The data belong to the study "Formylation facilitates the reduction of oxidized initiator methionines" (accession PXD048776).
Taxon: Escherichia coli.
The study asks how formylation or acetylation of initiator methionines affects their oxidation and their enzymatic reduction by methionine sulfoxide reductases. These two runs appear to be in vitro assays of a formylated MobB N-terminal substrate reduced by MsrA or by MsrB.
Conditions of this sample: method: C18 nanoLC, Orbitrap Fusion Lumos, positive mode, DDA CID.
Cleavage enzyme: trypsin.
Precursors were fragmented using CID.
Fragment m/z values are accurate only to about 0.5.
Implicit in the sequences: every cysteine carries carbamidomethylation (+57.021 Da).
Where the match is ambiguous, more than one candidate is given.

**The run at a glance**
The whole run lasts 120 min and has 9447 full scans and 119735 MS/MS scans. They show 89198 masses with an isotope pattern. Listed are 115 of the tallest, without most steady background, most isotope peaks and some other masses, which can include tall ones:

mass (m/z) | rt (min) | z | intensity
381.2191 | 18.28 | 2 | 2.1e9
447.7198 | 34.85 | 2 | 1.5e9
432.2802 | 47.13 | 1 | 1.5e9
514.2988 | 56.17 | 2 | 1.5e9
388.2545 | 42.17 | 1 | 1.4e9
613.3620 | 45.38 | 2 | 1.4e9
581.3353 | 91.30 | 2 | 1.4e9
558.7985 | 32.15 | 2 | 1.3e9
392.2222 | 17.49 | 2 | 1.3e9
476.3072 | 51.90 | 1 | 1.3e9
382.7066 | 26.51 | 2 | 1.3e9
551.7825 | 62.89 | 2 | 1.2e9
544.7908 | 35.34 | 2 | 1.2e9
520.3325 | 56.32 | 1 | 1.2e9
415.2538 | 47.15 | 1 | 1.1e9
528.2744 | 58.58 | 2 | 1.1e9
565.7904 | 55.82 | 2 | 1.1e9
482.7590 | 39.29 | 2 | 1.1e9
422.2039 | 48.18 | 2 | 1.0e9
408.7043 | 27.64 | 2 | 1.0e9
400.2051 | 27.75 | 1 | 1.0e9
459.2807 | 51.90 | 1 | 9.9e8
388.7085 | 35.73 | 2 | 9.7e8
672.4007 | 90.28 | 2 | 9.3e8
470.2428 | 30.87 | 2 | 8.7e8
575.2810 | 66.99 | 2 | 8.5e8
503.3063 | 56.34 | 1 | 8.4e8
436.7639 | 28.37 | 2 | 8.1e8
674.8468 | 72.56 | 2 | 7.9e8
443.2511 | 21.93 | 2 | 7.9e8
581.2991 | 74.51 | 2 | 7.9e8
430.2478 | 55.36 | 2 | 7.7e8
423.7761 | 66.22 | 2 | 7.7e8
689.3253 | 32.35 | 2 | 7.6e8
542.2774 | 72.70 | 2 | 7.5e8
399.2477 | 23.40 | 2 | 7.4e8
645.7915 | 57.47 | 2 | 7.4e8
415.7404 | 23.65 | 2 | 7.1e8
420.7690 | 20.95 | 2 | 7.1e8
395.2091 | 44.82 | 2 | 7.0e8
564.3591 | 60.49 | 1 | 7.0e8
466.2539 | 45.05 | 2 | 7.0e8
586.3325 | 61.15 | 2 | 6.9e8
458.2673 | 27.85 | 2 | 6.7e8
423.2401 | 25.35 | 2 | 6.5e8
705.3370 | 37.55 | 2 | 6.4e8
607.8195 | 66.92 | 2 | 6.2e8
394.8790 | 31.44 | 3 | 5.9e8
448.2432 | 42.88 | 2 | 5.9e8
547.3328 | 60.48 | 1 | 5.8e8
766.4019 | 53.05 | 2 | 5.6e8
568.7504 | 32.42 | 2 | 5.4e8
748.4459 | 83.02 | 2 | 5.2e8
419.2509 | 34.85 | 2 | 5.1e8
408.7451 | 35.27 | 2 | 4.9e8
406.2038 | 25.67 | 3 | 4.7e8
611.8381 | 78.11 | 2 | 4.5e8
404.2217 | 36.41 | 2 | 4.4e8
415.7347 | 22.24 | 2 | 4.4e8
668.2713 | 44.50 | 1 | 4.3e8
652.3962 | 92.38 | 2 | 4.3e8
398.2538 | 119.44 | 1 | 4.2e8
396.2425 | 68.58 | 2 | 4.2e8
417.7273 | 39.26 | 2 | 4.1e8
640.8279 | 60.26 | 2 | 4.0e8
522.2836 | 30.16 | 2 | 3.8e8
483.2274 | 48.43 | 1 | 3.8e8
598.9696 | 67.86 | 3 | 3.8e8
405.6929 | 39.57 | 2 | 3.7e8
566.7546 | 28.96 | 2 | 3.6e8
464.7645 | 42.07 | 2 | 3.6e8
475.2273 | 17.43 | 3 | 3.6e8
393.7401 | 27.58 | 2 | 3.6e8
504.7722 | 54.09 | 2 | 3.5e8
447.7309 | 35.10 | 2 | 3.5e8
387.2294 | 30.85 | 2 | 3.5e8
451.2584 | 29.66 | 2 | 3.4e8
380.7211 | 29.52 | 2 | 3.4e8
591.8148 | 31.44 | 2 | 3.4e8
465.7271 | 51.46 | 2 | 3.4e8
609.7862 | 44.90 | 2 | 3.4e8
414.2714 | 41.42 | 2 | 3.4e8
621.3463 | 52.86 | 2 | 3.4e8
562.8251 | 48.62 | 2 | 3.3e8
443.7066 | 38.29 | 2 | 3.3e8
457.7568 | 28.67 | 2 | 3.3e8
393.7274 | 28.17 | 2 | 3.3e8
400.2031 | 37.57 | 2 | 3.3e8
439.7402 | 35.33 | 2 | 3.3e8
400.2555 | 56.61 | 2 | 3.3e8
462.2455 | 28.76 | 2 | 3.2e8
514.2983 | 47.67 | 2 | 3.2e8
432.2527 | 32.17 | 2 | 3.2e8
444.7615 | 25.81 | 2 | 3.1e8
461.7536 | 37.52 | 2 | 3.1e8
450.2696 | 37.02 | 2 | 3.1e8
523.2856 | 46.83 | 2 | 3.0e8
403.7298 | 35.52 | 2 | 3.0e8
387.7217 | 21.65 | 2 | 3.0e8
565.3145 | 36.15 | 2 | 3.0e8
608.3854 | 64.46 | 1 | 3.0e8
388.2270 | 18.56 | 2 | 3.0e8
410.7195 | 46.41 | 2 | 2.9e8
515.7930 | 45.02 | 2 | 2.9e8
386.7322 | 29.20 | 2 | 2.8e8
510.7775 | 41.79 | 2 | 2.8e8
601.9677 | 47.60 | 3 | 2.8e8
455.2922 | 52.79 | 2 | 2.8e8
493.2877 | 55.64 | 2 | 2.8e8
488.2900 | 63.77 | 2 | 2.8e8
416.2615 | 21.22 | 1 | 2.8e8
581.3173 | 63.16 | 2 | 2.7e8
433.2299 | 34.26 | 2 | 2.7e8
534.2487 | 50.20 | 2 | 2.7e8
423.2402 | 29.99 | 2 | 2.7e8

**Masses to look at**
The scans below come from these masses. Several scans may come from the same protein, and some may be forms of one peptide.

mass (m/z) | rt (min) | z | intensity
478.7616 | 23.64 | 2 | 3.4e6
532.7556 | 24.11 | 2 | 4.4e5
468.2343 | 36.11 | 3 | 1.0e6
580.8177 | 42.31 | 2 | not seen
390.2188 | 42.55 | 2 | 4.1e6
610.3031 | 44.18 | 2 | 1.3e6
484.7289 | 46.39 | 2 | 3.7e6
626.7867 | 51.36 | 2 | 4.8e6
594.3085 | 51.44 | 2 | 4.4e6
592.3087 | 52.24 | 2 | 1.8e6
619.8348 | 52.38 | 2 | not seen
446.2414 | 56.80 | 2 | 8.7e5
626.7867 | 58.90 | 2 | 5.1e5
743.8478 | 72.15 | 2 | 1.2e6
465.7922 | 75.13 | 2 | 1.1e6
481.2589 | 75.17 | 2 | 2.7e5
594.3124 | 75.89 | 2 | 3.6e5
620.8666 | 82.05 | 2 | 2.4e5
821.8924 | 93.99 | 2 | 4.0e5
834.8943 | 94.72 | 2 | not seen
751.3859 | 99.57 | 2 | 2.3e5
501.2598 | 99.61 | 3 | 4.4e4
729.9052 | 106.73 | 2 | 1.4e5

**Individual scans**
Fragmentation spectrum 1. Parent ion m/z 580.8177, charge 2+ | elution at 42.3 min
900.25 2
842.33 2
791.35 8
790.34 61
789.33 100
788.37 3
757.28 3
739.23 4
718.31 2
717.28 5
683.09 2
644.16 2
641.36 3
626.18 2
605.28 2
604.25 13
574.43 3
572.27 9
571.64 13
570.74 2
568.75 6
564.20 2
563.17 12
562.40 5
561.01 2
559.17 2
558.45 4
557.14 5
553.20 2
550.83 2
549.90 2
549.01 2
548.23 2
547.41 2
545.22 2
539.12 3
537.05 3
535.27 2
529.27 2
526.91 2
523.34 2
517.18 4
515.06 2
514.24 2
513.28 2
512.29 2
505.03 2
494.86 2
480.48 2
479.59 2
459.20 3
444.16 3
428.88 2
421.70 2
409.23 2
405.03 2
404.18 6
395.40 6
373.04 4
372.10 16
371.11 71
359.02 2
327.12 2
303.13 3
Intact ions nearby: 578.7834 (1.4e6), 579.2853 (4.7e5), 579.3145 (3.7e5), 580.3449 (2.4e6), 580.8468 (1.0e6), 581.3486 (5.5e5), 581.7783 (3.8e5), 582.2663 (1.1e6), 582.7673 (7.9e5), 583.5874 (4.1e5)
Candidates:
- ATAEAISLTQR - confident
Protein: 4-hydroxy-tetrahydrodipicolinate synthase (dapA, P63944)
Matched peaks: 303.13 -> y(2) | 404.18 -> y(3) | 405.03 -> y(3) 13C | 444.16 -> b(5) | 459.20 -> y(8)^2+ | 517.18 -> y(4) | 539.12 -> b(6)-H2O | 545.22 -> y(10)^2+ | 557.14 -> b(6) | 571.64 -> parent-H2O^2+ | 604.25 -> y(5) | 605.28 -> y(5) 13C | 717.28 -> y(6) | 718.31 -> y(6) 13C | 739.23 -> b(8)-H2O | 757.28 -> b(8) | 788.37 -> y(7)

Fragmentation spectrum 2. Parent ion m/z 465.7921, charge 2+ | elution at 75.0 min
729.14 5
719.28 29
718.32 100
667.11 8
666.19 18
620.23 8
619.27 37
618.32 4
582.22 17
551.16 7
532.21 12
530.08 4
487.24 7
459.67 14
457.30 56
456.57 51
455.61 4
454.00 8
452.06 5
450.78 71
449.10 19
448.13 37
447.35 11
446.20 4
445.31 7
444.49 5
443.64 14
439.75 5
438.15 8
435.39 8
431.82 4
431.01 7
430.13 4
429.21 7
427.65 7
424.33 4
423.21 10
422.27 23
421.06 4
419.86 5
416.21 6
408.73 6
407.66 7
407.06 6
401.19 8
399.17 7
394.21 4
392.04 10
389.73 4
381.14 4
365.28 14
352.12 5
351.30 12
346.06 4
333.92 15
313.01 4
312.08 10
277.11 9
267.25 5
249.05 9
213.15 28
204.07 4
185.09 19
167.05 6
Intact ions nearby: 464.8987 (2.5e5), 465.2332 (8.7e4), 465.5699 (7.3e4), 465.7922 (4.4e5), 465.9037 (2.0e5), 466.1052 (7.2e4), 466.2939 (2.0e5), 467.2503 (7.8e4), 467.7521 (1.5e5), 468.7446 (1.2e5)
Candidates:
- VLVSPFLR - confident
Protein: Phosphohistidine phosphatase SixA (sixA, P76502)
Matched peaks: 185.09 -> a(2) | 213.15 -> b(2) | 312.08 -> b(3) | 381.14 -> b(4)-H2O | 399.17 -> b(4) | 416.21 -> y(7)^2+ | 456.57 -> parent-H2O^2+ | 532.21 -> y(4) | 619.27 -> y(5) | 620.23 -> y(5) 13C | 718.32 -> y(6) | 719.28 -> y(6) 13C

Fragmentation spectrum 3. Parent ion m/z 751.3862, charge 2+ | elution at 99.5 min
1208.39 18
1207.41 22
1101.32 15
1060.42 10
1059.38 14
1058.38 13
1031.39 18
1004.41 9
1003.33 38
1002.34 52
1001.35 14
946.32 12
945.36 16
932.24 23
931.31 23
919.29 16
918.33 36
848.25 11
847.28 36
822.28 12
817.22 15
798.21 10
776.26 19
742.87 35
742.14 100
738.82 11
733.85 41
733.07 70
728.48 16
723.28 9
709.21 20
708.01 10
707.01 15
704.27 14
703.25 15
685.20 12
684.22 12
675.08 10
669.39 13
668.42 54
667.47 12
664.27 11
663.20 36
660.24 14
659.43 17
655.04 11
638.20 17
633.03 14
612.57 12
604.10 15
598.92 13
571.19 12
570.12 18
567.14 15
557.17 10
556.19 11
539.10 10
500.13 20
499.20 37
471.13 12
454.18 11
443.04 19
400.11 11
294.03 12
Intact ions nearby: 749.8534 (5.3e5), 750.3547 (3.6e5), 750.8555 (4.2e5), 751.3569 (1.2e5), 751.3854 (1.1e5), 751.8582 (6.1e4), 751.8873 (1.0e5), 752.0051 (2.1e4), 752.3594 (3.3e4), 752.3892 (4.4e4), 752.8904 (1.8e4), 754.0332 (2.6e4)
Candidates:
- QDNLLAAIWQDSK - fairly confident
Protein: DNA mismatch repair protein MutS (mutS, P23909)
Matched peaks: 443.04 -> a(4) | 471.13 -> b(4) | 556.19 -> a(5) | 567.14 -> b(5)-NH3 | 638.20 -> b(6)-NH3 | 663.20 -> y(5) | 664.27 -> y(5) 13C | 709.21 -> b(7)-NH3 | 742.14 -> parent-H2O^2+ | 776.26 -> y(6) | 822.28 -> b(8)-NH3 | 847.28 -> y(7) | 848.25 -> y(7) 13C | 918.33 -> y(8) | 919.29 -> y(8) 13C | 1031.39 -> y(9)

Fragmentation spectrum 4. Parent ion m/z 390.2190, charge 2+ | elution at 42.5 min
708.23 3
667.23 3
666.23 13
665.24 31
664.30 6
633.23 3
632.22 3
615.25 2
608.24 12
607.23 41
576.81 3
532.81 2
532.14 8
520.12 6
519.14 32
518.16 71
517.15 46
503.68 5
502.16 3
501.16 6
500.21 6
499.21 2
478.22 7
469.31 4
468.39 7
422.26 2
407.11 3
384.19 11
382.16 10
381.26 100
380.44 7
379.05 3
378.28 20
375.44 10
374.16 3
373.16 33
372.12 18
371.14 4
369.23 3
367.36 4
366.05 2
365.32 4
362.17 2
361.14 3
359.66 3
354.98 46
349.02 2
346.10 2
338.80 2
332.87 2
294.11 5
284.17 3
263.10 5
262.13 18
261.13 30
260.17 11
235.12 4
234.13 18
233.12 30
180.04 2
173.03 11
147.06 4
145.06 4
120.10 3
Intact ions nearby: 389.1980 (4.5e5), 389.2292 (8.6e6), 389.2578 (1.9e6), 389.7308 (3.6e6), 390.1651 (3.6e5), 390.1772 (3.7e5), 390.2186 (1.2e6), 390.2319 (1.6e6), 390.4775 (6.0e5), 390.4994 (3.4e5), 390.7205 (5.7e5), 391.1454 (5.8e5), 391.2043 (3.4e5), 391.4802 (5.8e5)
Candidates:
- ATEALFK - confident
Protein: Acyl-CoA thioester hydrolase YciA (yciA, P0A8Z0)
Matched peaks: 120.10 -> immonium F | 145.06 -> a(2) | 147.06 -> y(1) | 173.03 -> b(2) | 284.17 -> b(3)-H2O | 294.11 -> y(2) | 354.98 -> y(6)^2+ or b(4)-H2O | 373.16 -> b(4) | 374.16 -> b(4) 13C | 381.26 -> parent-H2O^2+ | 407.11 -> y(3) | 478.22 -> y(4) | 607.23 -> y(5) | 608.24 -> y(5) 13C | 615.25 -> b(6)-H2O

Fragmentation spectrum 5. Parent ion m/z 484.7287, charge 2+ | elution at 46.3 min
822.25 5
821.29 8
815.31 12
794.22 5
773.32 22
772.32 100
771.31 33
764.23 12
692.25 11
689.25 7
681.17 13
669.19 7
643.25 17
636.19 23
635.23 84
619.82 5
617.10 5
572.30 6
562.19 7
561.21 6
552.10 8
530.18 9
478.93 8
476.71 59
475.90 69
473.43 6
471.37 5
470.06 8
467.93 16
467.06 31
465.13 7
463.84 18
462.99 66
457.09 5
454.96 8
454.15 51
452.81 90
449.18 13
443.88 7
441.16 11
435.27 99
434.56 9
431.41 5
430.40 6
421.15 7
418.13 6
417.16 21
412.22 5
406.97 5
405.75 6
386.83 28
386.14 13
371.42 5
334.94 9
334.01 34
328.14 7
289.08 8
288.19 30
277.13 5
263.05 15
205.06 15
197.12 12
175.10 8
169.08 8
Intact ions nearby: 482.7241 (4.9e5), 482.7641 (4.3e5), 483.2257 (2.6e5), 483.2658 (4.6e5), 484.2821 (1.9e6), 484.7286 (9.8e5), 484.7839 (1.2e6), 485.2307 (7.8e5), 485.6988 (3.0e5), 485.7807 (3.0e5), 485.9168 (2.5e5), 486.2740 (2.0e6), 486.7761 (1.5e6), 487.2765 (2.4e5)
Candidates:
- M[Oxidation]GEFAELR - confident
Protein: DNA mismatch repair protein MutS (mutS, P23909)
Matched peaks: 175.10 -> y(1) | 205.06 -> b(2) | 288.19 -> y(2) | 334.01 -> b(3) | 417.16 -> y(3) | 418.13 -> y(3) 13C | 475.90 -> parent-H2O^2+ | 552.10 -> b(5) | 635.23 -> y(5) | 636.19 -> y(5) 13C | 681.17 -> b(6) | 764.23 -> y(6) | 794.22 -> b(7) | 821.29 -> y(7) | 822.25 -> y(7) 13C

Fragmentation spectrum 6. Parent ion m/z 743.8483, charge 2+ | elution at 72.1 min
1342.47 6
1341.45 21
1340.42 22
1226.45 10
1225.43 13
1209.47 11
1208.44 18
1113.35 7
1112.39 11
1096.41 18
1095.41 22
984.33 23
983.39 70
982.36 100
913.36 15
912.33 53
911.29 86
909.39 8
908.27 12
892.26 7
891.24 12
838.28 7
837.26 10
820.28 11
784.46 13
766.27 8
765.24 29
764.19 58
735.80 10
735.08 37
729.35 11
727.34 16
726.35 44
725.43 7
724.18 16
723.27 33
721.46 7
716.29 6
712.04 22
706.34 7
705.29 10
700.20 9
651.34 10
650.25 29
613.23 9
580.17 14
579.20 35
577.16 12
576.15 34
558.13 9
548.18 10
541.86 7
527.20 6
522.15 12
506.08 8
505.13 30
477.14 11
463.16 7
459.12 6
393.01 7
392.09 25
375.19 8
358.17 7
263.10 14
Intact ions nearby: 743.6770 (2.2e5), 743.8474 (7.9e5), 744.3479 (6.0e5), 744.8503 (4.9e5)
Candidates:
- FDEIAFNAGM[Oxidation]LDK - confident
Protein: Multifunctional Ser/Thr-tRNA deacylase ProXp-y (proXp-y, P64484)
Matched peaks: 263.10 -> b(2) | 358.17 -> y(3)-NH3 | 375.19 -> y(3) | 392.09 -> b(3) | 393.01 -> b(3) 13C | 477.14 -> a(4) | 505.13 -> b(4) | 506.08 -> b(4) 13C | 522.15 -> y(4) | 548.18 -> a(5) or y(10)^2+ | 558.13 -> b(5)-H2O | 576.15 -> b(5) | 577.16 -> b(5) 13C | 579.20 -> y(5) | 580.17 -> y(5) 13C | 650.25 -> y(6) | 651.34 -> y(6) 13C | 705.29 -> b(6)-H2O | 723.27 -> b(6) | 724.18 -> b(6) 13C | 735.08 -> parent-H2O^2+ | 764.19 -> y(7) | 765.24 -> y(7) 13C | 820.28 -> b(7)-NH3 | 837.26 -> b(7) | 838.28 -> b(7) 13C | 891.24 -> b(8)-NH3 | 892.26 -> b(8)-NH3 13C | 908.27 -> b(8) | 909.39 -> b(8) 13C | 911.29 -> y(8) | 912.33 -> y(8) 13C | 982.36 -> y(9) | 983.39 -> y(9) 13C | 1095.41 -> y(10) | 1096.41 -> y(10) 13C | 1112.39 -> b(10) | 1113.35 -> b(10) 13C | 1208.44 -> b(11)-NH3 | 1209.47 -> b(11)-NH3 13C | 1225.43 -> b(11) | 1226.45 -> b(11) 13C | 1340.42 -> b(12) | 1341.45 -> b(12) 13C

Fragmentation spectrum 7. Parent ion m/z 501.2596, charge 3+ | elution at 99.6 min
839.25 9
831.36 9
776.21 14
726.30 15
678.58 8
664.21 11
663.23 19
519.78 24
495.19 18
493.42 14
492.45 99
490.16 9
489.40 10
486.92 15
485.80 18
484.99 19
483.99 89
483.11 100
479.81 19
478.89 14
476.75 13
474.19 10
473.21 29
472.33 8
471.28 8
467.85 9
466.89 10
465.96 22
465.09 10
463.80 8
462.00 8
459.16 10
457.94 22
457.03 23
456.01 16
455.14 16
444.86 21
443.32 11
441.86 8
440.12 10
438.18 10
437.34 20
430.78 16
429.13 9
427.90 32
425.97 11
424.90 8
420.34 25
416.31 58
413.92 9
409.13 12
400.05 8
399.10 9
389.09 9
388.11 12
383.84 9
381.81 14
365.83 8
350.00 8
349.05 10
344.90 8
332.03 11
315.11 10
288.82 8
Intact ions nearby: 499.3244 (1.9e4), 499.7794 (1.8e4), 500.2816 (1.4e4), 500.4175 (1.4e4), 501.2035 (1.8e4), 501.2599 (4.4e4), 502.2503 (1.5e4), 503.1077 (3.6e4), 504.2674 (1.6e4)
Candidates:
- QDNLLAAIWQDSK - fairly confident
Protein: DNA mismatch repair protein MutS (mutS, P23909)
Matched peaks: 349.05 -> y(3) | 420.34 -> b(8)^2+ | 471.28 -> b(4) | 663.23 -> y(5) | 664.21 -> y(5) 13C | 678.58 -> b(12)^2+ or y(12)-H2O^2+ | 726.30 -> b(7)

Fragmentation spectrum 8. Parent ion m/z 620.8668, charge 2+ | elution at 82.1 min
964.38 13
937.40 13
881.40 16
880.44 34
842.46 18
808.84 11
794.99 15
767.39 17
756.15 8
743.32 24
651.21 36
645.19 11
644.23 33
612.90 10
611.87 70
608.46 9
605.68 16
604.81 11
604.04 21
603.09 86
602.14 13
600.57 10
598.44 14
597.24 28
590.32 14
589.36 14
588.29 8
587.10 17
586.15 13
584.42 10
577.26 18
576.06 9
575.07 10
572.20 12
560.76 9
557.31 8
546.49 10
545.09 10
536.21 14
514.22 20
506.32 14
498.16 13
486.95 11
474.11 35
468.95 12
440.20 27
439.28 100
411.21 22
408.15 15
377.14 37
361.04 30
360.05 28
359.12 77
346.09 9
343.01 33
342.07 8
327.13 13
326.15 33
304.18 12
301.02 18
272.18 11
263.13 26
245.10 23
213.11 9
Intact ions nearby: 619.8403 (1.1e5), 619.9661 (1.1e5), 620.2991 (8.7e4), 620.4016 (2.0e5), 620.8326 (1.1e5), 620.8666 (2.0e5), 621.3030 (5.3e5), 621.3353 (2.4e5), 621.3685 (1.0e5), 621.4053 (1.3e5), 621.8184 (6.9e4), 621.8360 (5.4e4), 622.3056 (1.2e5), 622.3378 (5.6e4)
Candidates:
- ADVIVVGLIGER - confident
Protein: Flagellum-specific ATP synthase (fliI, P52612)
Matched peaks: 304.18 -> y(2) | 361.04 -> y(3) | 474.11 -> y(4) | 498.16 -> b(5) | 587.10 -> y(5) | 588.29 -> y(5) 13C | 597.24 -> b(6) | 598.44 -> b(6) 13C | 611.87 -> parent-H2O^2+ | 644.23 -> y(6) | 645.19 -> y(6) 13C | 743.32 -> y(7) | 767.39 -> b(8) | 842.46 -> y(8) | 880.44 -> b(9) | 881.40 -> b(9) 13C | 937.40 -> b(10)

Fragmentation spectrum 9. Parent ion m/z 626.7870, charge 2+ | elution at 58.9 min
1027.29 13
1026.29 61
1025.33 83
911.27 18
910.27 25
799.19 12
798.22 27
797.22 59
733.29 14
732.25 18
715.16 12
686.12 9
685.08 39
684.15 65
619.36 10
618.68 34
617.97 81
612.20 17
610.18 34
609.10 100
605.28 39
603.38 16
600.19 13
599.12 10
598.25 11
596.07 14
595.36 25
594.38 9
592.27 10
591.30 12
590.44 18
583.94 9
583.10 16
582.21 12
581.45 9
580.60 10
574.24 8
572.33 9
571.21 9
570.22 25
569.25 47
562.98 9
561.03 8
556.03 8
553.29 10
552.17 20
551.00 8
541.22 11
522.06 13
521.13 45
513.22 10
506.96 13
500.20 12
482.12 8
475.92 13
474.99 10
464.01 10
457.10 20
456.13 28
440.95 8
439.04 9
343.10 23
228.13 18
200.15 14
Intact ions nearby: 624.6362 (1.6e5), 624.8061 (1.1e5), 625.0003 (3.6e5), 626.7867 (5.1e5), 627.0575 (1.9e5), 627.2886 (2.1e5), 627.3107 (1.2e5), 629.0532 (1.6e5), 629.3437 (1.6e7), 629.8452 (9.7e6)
Candidates:
- NLDLIM[Dioxidation]GCER - fairly confident
Protein: Septum site-determining protein MinD (minD, P0AEZ5)
Matched peaks: 228.13 -> b(2) | 343.10 -> b(3) | 439.04 -> b(4)-NH3 | 456.13 -> b(4) | 464.01 -> y(3) | 513.22 -> y(8)^2+ | 521.13 -> y(4) | 522.06 -> y(4) 13C | 552.17 -> b(5)-NH3 | 553.29 -> b(5)-NH3 13C | 569.25 -> b(5) | 617.97 -> parent-H2O^2+ | 618.68 -> parent-NH3^2+ | 684.15 -> y(5) | 732.25 -> b(6) | 797.22 -> y(6) | 798.22 -> y(6) 13C | 910.27 -> y(7) | 911.27 -> y(7) 13C | 1025.33 -> y(8) | 1026.29 -> y(8) 13C

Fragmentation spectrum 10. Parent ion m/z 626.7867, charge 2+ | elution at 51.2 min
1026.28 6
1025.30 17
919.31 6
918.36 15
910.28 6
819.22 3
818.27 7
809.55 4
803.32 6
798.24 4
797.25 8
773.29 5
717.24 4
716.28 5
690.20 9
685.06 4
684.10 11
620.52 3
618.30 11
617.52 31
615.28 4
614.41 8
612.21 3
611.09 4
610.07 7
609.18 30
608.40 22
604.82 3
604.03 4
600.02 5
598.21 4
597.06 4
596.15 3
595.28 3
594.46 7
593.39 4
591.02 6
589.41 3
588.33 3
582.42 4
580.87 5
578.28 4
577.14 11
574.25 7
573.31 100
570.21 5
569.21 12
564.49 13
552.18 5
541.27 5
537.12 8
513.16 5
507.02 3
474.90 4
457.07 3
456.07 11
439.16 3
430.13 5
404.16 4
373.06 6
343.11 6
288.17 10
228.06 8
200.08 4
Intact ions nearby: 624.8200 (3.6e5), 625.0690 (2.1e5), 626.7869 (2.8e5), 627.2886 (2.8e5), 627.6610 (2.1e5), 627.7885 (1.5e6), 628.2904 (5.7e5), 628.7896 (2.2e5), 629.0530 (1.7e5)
Same precursor as scan 9, but 8 min earlier. The peaks in common include that scan's b(2), b(3), b(4), b(5), y(5), y(6), y(7) and y(8).
Candidates:
- NLDLIM[Dioxidation]GCER - fairly confident
Protein: Septum site-determining protein MinD (minD, P0AEZ5)
Matched peaks: 200.08 -> a(2) | 228.06 -> b(2) | 343.11 -> b(3) | 439.16 -> b(4)-NH3 | 456.07 -> b(4) | 457.07 -> b(4) 13C | 552.18 -> b(5)-NH3 | 569.21 -> b(5) | 570.21 -> b(5) 13C | 617.52 -> parent-H2O^2+ | 684.10 -> y(5) | 685.06 -> y(5) 13C | 797.25 -> y(6) | 798.24 -> y(6) 13C | 910.28 -> y(7) | 1025.30 -> y(8) | 1026.28 -> y(8) 13C

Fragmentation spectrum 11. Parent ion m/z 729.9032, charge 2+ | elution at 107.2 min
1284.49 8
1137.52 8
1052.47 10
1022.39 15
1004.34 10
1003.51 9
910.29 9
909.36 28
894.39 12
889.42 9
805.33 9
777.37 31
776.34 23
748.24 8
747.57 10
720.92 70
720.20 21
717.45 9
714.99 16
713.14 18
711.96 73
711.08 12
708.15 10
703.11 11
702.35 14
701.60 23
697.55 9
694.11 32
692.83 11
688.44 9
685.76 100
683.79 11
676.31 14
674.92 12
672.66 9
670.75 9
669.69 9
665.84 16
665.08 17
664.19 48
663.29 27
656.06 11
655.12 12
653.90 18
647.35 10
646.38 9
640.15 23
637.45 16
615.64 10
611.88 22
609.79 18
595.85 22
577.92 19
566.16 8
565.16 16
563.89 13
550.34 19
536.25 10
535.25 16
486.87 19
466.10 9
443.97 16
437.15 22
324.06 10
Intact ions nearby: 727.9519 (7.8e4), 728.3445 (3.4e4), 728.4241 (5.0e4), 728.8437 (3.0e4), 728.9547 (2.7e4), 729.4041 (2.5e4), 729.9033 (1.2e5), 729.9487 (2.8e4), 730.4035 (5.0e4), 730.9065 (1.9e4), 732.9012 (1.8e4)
Candidates:
- [Delta:H(2)C(2)]-LIALLSQEGADFR - fairly confident
Protein: Multifunctional Ser/Thr-tRNA deacylase ProXp-y (proXp-y, P64484)
Matched peaks: 324.06 -> b(3) | 437.15 -> y(3) | 550.34 -> b(5) | 565.16 -> y(5) | 637.45 -> b(6) | 694.11 -> y(6) | 720.92 -> parent-H2O^2+ | 805.33 -> y(7)-NH3 | 894.39 -> b(8) | 909.36 -> y(8) | 910.29 -> y(8) 13C | 1022.39 -> y(9) | 1137.52 -> b(11)

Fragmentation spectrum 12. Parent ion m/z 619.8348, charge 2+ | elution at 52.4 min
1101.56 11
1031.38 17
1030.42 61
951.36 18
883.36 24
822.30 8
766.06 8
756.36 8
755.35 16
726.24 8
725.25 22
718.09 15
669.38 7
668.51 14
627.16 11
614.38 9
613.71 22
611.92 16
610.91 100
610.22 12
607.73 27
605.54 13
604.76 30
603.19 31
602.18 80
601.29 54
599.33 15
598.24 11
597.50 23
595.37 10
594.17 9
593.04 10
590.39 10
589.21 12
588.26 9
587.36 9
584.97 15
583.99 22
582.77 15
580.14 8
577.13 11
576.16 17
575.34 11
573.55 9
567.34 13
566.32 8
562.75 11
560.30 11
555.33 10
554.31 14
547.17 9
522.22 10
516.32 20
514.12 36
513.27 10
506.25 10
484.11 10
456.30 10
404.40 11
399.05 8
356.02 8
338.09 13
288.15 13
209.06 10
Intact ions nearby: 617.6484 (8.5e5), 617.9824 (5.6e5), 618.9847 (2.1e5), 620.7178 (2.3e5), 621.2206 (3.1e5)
Candidates:
- HAFQQLPELR - confident
Protein: DNA mismatch repair protein MutS (mutS, P23909)
Matched peaks: 209.06 -> b(2) | 288.15 -> y(2) | 338.09 -> b(3)-H2O | 356.02 -> b(3) | 484.11 -> b(4) | 514.12 -> y(4) | 610.22 -> y(5)-NH3 | 610.91 -> parent-H2O^2+ | 627.16 -> y(5) | 725.25 -> b(6) | 726.24 -> b(6) 13C | 755.35 -> y(6) | 756.36 -> y(6) 13C | 822.30 -> b(7) | 883.36 -> y(7) | 951.36 -> b(8) | 1030.42 -> y(8) | 1031.38 -> y(8) 13C | 1101.56 -> y(9)

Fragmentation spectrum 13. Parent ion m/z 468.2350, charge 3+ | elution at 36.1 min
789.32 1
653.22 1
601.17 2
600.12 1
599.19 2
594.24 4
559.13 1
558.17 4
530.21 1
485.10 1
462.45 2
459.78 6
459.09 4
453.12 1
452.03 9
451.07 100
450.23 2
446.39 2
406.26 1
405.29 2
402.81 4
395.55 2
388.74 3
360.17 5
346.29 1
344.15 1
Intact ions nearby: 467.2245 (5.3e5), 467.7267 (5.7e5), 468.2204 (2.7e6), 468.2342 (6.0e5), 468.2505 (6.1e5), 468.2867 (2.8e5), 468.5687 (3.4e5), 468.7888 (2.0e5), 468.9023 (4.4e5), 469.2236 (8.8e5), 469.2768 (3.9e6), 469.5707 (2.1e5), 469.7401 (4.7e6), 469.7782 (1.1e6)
Candidates:
- GQSHLAPINYM[Oxidation]R - fairly confident
Protein: DNA mismatch repair protein MutS (mutS, P23909)
Matched peaks: 402.81 -> b(8)^2+ | 451.07 -> b(9)-H2O^2+ or b(9)-NH3^2+ | 459.78 -> b(9)^2+ | 594.24 -> b(6) | 599.19 -> y(4) | 600.12 -> y(4) 13C

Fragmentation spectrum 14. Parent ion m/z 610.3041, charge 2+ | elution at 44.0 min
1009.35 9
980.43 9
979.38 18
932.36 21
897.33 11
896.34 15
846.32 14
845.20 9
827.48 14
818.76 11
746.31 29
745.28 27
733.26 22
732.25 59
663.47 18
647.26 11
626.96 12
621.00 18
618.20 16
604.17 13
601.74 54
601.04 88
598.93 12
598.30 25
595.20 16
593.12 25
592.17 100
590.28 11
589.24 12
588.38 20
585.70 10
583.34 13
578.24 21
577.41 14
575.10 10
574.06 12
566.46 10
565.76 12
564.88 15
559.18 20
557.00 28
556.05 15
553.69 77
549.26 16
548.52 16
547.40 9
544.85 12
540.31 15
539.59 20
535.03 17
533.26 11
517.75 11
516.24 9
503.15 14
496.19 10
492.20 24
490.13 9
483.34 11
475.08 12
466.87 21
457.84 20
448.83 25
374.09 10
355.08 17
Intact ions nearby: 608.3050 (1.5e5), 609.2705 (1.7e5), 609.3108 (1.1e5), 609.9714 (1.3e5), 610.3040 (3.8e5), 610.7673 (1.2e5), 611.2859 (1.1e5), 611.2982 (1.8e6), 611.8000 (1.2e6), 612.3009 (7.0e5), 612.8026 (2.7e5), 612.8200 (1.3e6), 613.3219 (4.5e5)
Candidates:
- LPM[Dioxidation]TPITDSGR - fairly confident
Protein: 4-hydroxy-tetrahydrodipicolinate synthase (dapA, P63944)
Matched peaks: 374.09 -> b(3) | 475.08 -> b(4) | 553.69 -> y(10)^2+ | 601.04 -> parent-H2O^2+ | 745.28 -> y(7) | 846.32 -> y(8) | 1009.35 -> y(9)

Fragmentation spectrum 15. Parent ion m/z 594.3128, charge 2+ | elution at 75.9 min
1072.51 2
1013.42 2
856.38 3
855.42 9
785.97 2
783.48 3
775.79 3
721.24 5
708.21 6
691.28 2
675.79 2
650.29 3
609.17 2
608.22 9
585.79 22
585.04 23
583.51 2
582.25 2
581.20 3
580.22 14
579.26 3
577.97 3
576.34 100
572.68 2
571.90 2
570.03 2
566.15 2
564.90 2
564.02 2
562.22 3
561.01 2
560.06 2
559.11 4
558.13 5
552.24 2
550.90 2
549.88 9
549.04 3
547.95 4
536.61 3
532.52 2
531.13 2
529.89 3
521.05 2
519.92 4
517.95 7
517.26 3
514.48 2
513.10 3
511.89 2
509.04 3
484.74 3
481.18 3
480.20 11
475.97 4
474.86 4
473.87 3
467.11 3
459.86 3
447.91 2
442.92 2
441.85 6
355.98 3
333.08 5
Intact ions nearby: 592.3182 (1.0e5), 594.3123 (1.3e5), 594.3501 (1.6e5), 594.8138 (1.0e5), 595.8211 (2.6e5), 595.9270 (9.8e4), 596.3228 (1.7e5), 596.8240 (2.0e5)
Candidates:
- [Gln->pyro-Glu]-QQLNLQFGTR - confident
Protein: DNA mismatch repair protein MutS (mutS, P23909)
Matched peaks: 333.08 -> y(3) | 467.11 -> b(4) | 480.20 -> y(4) | 481.18 -> y(4) 13C | 562.22 -> b(5)-H2O | 580.22 -> b(5) | 581.20 -> b(5) 13C | 585.04 -> parent-H2O^2+ | 608.22 -> y(5) | 609.17 -> y(5) 13C | 691.28 -> b(6)-NH3 | 708.21 -> b(6) | 721.24 -> y(6) | 855.42 -> b(7) | 856.38 -> b(7) 13C | 1013.42 -> b(9)

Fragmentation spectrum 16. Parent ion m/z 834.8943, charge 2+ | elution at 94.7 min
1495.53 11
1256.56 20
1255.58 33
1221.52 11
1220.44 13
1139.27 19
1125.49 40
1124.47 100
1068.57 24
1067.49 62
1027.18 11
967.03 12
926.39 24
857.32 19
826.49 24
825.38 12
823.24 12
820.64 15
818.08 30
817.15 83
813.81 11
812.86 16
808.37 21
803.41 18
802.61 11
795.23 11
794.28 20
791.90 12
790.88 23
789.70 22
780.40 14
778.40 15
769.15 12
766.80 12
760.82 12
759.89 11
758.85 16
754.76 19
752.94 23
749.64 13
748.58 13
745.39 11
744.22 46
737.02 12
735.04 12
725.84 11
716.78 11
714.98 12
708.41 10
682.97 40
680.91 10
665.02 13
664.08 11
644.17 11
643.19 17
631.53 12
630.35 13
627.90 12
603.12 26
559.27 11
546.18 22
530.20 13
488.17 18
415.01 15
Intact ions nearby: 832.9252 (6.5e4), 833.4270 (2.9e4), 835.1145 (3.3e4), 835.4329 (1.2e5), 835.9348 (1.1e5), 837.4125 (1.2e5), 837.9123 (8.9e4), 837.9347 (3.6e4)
Candidates:
- GDM[Dioxidation]LSM[Oxidation]EDVLEILR - tentative
Protein: Septum site-determining protein MinD (minD, P0AEZ5), if the peptide is right
Matched peaks: 530.20 -> y(4) | 643.19 -> y(5) | 665.02 -> b(6)-H2O | 682.97 -> b(6) | 857.32 -> y(7) | 1139.27 -> b(10) | 1220.44 -> y(10) | 1221.52 -> y(10) 13C

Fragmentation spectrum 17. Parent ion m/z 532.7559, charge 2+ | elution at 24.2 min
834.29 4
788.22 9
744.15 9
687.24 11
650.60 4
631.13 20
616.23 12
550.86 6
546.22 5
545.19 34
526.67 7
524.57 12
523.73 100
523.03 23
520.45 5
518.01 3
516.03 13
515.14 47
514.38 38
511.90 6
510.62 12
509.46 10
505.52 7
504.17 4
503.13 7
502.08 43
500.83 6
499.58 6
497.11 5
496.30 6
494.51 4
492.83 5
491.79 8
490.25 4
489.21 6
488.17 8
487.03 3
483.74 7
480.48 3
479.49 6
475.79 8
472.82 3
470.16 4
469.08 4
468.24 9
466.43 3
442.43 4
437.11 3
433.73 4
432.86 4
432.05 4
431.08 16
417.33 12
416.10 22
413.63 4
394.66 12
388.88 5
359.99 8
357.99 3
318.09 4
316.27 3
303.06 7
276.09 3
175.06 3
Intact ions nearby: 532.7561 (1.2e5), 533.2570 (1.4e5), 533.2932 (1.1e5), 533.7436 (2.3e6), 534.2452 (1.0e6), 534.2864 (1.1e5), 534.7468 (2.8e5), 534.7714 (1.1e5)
Candidates:
- ETM[Oxidation]AAELQR - confident
Protein: DNA mismatch repair protein MutS (mutS, P23909)
Matched peaks: 175.06 -> y(1) | 303.06 -> y(2) | 359.99 -> b(3)-H2O | 416.10 -> y(3) | 431.08 -> b(4)-H2O | 432.05 -> b(4)-H2O 13C | 468.24 -> y(8)^2+ | 502.08 -> b(5)-H2O | 503.13 -> b(5)-H2O 13C | 523.73 -> parent-H2O^2+ | 545.19 -> y(4) | 546.22 -> y(4) 13C | 616.23 -> y(5) | 631.13 -> b(6)-H2O | 687.24 -> y(6) | 744.15 -> b(7)-H2O | 834.29 -> y(7)

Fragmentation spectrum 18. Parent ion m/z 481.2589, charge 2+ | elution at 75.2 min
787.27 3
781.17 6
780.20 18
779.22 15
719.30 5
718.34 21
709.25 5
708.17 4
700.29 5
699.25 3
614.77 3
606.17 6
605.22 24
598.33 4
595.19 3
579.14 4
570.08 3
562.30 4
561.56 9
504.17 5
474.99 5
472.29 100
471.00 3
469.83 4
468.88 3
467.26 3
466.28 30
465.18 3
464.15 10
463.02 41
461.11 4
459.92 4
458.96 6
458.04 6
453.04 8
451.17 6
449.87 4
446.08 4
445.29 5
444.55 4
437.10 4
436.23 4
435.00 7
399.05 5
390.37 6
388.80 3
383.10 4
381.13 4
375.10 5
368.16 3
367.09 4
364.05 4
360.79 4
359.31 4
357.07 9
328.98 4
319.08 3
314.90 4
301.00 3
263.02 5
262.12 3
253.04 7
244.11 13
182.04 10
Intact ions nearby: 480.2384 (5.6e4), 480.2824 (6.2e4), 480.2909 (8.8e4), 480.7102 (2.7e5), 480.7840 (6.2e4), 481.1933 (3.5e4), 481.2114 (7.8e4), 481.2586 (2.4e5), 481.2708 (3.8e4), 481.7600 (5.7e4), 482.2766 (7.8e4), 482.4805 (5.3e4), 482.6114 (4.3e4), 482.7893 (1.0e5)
Candidates:
- GWLTELSR - confident
Protein: HTH-type transcriptional regulator XynR (xynR, P77300)
Matched peaks: 244.11 -> b(2) | 262.12 -> y(2) | 357.07 -> b(3) | 375.10 -> y(3) | 453.04 -> y(7)^2+ | 472.29 -> parent-H2O^2+ | 504.17 -> y(4) | 605.22 -> y(5) | 606.17 -> y(5) 13C | 718.34 -> y(6) | 719.30 -> y(6) 13C | 787.27 -> b(7)

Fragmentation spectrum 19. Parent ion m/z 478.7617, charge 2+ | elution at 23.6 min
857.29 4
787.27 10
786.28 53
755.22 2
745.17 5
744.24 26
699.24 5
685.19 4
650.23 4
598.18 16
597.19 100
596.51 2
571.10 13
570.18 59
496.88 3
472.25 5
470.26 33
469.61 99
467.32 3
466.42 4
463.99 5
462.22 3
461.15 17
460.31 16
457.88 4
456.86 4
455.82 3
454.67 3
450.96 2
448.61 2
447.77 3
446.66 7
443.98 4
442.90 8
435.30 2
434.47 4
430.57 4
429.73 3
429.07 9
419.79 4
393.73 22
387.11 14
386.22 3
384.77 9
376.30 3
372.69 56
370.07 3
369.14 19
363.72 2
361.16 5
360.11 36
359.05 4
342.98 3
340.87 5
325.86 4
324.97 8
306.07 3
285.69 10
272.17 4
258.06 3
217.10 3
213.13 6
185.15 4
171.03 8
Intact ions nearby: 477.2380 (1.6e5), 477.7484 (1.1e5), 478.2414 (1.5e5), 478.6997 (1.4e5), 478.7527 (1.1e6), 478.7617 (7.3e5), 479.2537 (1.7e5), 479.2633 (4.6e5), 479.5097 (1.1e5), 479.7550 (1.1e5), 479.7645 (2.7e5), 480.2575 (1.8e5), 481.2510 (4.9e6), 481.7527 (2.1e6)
Candidates:
- VASEPIGQR - confident
Protein: Acyl-CoA thioester hydrolase YciA (yciA, P0A8Z0)
Matched peaks: 171.03 -> b(2) | 258.06 -> b(3) | 285.69 -> y(5)^2+ | 359.05 -> a(4) | 360.11 -> y(3) | 361.16 -> y(3) 13C | 369.14 -> b(4)-H2O | 370.07 -> b(4)-H2O 13C | 384.77 -> y(7)-H2O^2+ | 387.11 -> b(4) | 393.73 -> y(7)^2+ | 429.07 -> y(8)^2+ | 469.61 -> parent-H2O^2+ | 570.18 -> y(5) | 571.10 -> y(5) 13C | 597.19 -> b(6) | 598.18 -> b(6) 13C | 699.24 -> y(6) | 786.28 -> y(7) | 787.27 -> y(7) 13C | 857.29 -> y(8)

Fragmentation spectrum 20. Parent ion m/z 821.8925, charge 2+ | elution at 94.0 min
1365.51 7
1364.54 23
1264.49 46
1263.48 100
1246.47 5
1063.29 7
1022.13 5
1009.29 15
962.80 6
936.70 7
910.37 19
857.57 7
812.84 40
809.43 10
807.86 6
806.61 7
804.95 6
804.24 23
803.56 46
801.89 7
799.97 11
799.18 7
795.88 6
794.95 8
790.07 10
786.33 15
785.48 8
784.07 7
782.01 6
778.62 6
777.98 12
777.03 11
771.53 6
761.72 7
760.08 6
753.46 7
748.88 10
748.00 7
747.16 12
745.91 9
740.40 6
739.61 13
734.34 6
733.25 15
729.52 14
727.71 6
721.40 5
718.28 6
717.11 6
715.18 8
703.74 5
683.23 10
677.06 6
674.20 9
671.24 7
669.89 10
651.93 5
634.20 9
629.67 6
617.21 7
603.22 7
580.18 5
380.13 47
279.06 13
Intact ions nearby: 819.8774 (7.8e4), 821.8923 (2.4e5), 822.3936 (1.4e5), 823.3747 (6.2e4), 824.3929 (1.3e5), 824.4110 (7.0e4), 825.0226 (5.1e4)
Candidates:
- FNDSGIVGCLTVTPY - fairly confident
Protein: 4-hydroxy-tetrahydrodipicolinate synthase (dapA, P63944)
Matched peaks: 279.06 -> y(2) | 380.13 -> y(3) | 580.18 -> y(5) | 617.21 -> b(6)-NH3 | 634.20 -> b(6) | 715.18 -> b(7)-H2O | 733.25 -> b(7) | 734.34 -> b(7) 13C | 812.84 -> parent-H2O^2+ | 910.37 -> y(8) | 1009.29 -> y(9) | 1063.29 -> b(10) | 1246.47 -> b(12)-NH3 | 1263.48 -> b(12) | 1264.49 -> b(12) 13C | 1364.54 -> b(13) | 1365.51 -> b(13) 13C

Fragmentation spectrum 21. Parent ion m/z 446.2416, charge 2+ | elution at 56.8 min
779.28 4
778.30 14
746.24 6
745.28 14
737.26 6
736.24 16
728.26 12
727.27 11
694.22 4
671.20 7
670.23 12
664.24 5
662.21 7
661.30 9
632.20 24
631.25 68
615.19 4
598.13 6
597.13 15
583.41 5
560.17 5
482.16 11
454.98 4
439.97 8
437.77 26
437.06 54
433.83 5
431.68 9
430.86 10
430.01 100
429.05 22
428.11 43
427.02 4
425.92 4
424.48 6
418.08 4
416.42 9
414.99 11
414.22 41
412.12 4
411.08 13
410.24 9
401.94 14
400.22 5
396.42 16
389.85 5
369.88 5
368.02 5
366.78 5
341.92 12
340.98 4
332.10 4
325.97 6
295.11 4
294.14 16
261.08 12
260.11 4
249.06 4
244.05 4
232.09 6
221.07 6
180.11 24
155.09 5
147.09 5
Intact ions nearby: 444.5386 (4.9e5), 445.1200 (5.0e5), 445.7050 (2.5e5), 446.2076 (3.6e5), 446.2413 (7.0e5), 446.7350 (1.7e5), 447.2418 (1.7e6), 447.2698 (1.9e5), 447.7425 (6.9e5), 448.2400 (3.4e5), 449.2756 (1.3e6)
Candidates:
- LM[Oxidation]ANWLK - confident
Protein: Phosphohistidine phosphatase SixA (sixA, P76502)
Matched peaks: 147.09 -> y(1) | 260.11 -> y(2) | 261.08 -> b(2) | 332.10 -> b(3) | 428.11 -> b(4)-H2O or y(3)-H2O | 437.06 -> parent-H2O^2+ | 560.17 -> y(4) | 615.19 -> b(5)-NH3 | 631.25 -> y(5) | 727.27 -> b(6)-H2O | 728.26 -> b(6)-NH3 | 745.28 -> b(6) | 746.24 -> b(6) 13C | 778.30 -> y(6) | 779.28 -> y(6) 13C

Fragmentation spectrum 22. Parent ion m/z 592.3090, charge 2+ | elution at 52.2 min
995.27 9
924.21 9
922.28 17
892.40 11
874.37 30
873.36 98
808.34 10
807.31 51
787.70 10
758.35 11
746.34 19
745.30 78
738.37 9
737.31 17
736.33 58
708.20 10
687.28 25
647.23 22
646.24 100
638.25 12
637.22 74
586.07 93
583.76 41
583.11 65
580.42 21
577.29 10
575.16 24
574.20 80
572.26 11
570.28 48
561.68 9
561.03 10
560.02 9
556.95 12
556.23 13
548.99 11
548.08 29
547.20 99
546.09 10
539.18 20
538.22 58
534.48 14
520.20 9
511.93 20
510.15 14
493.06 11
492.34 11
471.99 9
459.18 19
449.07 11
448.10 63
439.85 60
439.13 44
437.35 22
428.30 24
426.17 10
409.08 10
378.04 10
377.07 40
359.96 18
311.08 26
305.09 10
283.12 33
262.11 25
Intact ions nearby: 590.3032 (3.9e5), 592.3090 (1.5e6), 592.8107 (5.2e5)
Candidates:
- FYQVVVADSR - confident
Protein: Small ribosomal subunit protein bS16 (rpsP, P0A7T5)
Matched peaks: 262.11 -> y(2) | 283.12 -> a(2) | 311.08 -> b(2) | 377.07 -> y(3) | 378.04 -> y(3) 13C | 437.35 -> y(8)^2+ | 439.13 -> b(3) | 448.10 -> y(4) | 449.07 -> y(4) 13C | 510.15 -> a(4) | 520.20 -> b(4)-H2O | 538.22 -> b(4) | 539.18 -> b(4) 13C | 547.20 -> y(5) | 548.08 -> y(5) 13C | 583.11 -> parent-H2O^2+ | 637.22 -> b(5) | 638.25 -> b(5) 13C | 646.24 -> y(6) | 647.23 -> y(6) 13C | 736.33 -> b(6) | 737.31 -> b(6) 13C | 745.30 -> y(7) | 746.34 -> y(7) 13C | 807.31 -> b(7) | 808.34 -> b(7) 13C | 873.36 -> y(8) | 874.37 -> y(8) 13C | 922.28 -> b(8)

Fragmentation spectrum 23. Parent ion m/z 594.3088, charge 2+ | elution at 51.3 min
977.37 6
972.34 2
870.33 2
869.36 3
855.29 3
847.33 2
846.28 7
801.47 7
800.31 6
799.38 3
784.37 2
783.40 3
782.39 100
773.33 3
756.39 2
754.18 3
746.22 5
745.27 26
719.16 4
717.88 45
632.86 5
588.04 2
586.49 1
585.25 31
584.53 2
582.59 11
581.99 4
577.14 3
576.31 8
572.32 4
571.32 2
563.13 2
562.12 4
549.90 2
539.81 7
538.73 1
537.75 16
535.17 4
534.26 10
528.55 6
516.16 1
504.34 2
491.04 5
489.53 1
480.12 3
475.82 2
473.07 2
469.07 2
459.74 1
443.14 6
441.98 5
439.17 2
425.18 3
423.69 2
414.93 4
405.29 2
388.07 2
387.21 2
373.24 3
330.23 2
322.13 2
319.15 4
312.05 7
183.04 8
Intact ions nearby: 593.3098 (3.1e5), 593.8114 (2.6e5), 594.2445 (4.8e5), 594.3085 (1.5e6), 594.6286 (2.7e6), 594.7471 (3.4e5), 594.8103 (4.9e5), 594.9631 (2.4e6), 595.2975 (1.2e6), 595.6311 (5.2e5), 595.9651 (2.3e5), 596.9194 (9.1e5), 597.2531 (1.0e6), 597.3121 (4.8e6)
Against scan 14, the neutral mass is about 31.99 Da lighter. Recurring here: that scan's y(7) and y(8). Shifted by that mass, divided by the ion's charge: that scan's b(4) to 443.14, y(9) to 977.37, y(10)^2+ to 537.75.
Candidates:
- LPMTPITDSGR - confident
Protein: 4-hydroxy-tetrahydrodipicolinate synthase (dapA, P63944)
Matched peaks: 183.04 -> a(2) | 319.15 -> y(3) | 373.24 -> y(7)^2+ | 425.18 -> b(4)-H2O | 443.14 -> b(4) | 537.75 -> y(10)^2+ | 585.25 -> parent-H2O^2+ | 745.27 -> y(7) | 746.22 -> y(7) 13C | 846.28 -> y(8) | 847.33 -> y(8) 13C | 869.36 -> b(8) | 870.33 -> b(8) 13C | 977.37 -> y(9)

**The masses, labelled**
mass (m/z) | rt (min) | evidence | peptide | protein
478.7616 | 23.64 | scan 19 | VASEPIGQR | yciA
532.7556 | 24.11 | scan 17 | ETM[Oxidation]AAELQR | mutS
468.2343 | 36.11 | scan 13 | GQSHLAPINYM[Oxidation]R | mutS
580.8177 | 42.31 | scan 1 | ATAEAISLTQR | dapA
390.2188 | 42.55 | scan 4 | ATEALFK | yciA
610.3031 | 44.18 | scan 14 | LPM[Dioxidation]TPITDSGR | dapA
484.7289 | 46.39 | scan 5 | M[Oxidation]GEFAELR | mutS
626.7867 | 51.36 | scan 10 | NLDLIM[Dioxidation]GCER | minD
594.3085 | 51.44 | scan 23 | LPMTPITDSGR | dapA
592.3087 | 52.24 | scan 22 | FYQVVVADSR | rpsP
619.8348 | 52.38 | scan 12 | HAFQQLPELR | mutS
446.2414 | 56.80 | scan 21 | LM[Oxidation]ANWLK | sixA
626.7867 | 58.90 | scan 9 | NLDLIM[Dioxidation]GCER | minD
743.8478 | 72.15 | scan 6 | FDEIAFNAGM[Oxidation]LDK | proXp-y
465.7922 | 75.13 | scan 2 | VLVSPFLR | sixA
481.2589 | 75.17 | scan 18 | GWLTELSR | xynR
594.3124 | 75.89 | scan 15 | [Gln->pyro-Glu]-QQLNLQFGTR | mutS
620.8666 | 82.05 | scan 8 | ADVIVVGLIGER | fliI
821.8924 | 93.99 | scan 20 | FNDSGIVGCLTVTPY | dapA
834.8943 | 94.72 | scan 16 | GDM[Dioxidation]LSM[Oxidation]EDVLEILR (only a guess) | minD, if the peptide is right
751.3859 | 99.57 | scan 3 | QDNLLAAIWQDSK | mutS
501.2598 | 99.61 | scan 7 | QDNLLAAIWQDSK | mutS
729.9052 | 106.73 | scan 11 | [Delta:H(2)C(2)]-LIALLSQEGADFR | proXp-y

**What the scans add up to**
- Scans 1, 14, 20 and 23: 3 peptides of 4-hydroxy-tetrahydrodipicolinate synthase (dapA, P63944). These scans cover residues 81-106 and 269-279 of its 292 residues.
- Scans 2 and 21: 2 peptides of Phosphohistidine phosphatase SixA (sixA, P76502). These scans cover residues 33-39 and 48-55 of its 161 residues.
- Scans 3, 5, 7, 12, 13, 15 and 17: 6 peptides of DNA mismatch repair protein MutS (mutS, P23909). These scans cover residues 129-141, 164-172, 211-220, 370-379, 397-404 and 480-491 of its 853 residues.
- Scans 4 and 19: 2 peptides of Acyl-CoA thioester hydrolase YciA (yciA, P0A8Z0). These scans cover residues 99-107 and 110-116 of its 132 residues.
- Scans 6 and 11: 2 peptides of Multifunctional Ser/Thr-tRNA deacylase ProXp-y (proXp-y, P64484). These scans cover residues 14-26 and 131-143 of its 167 residues.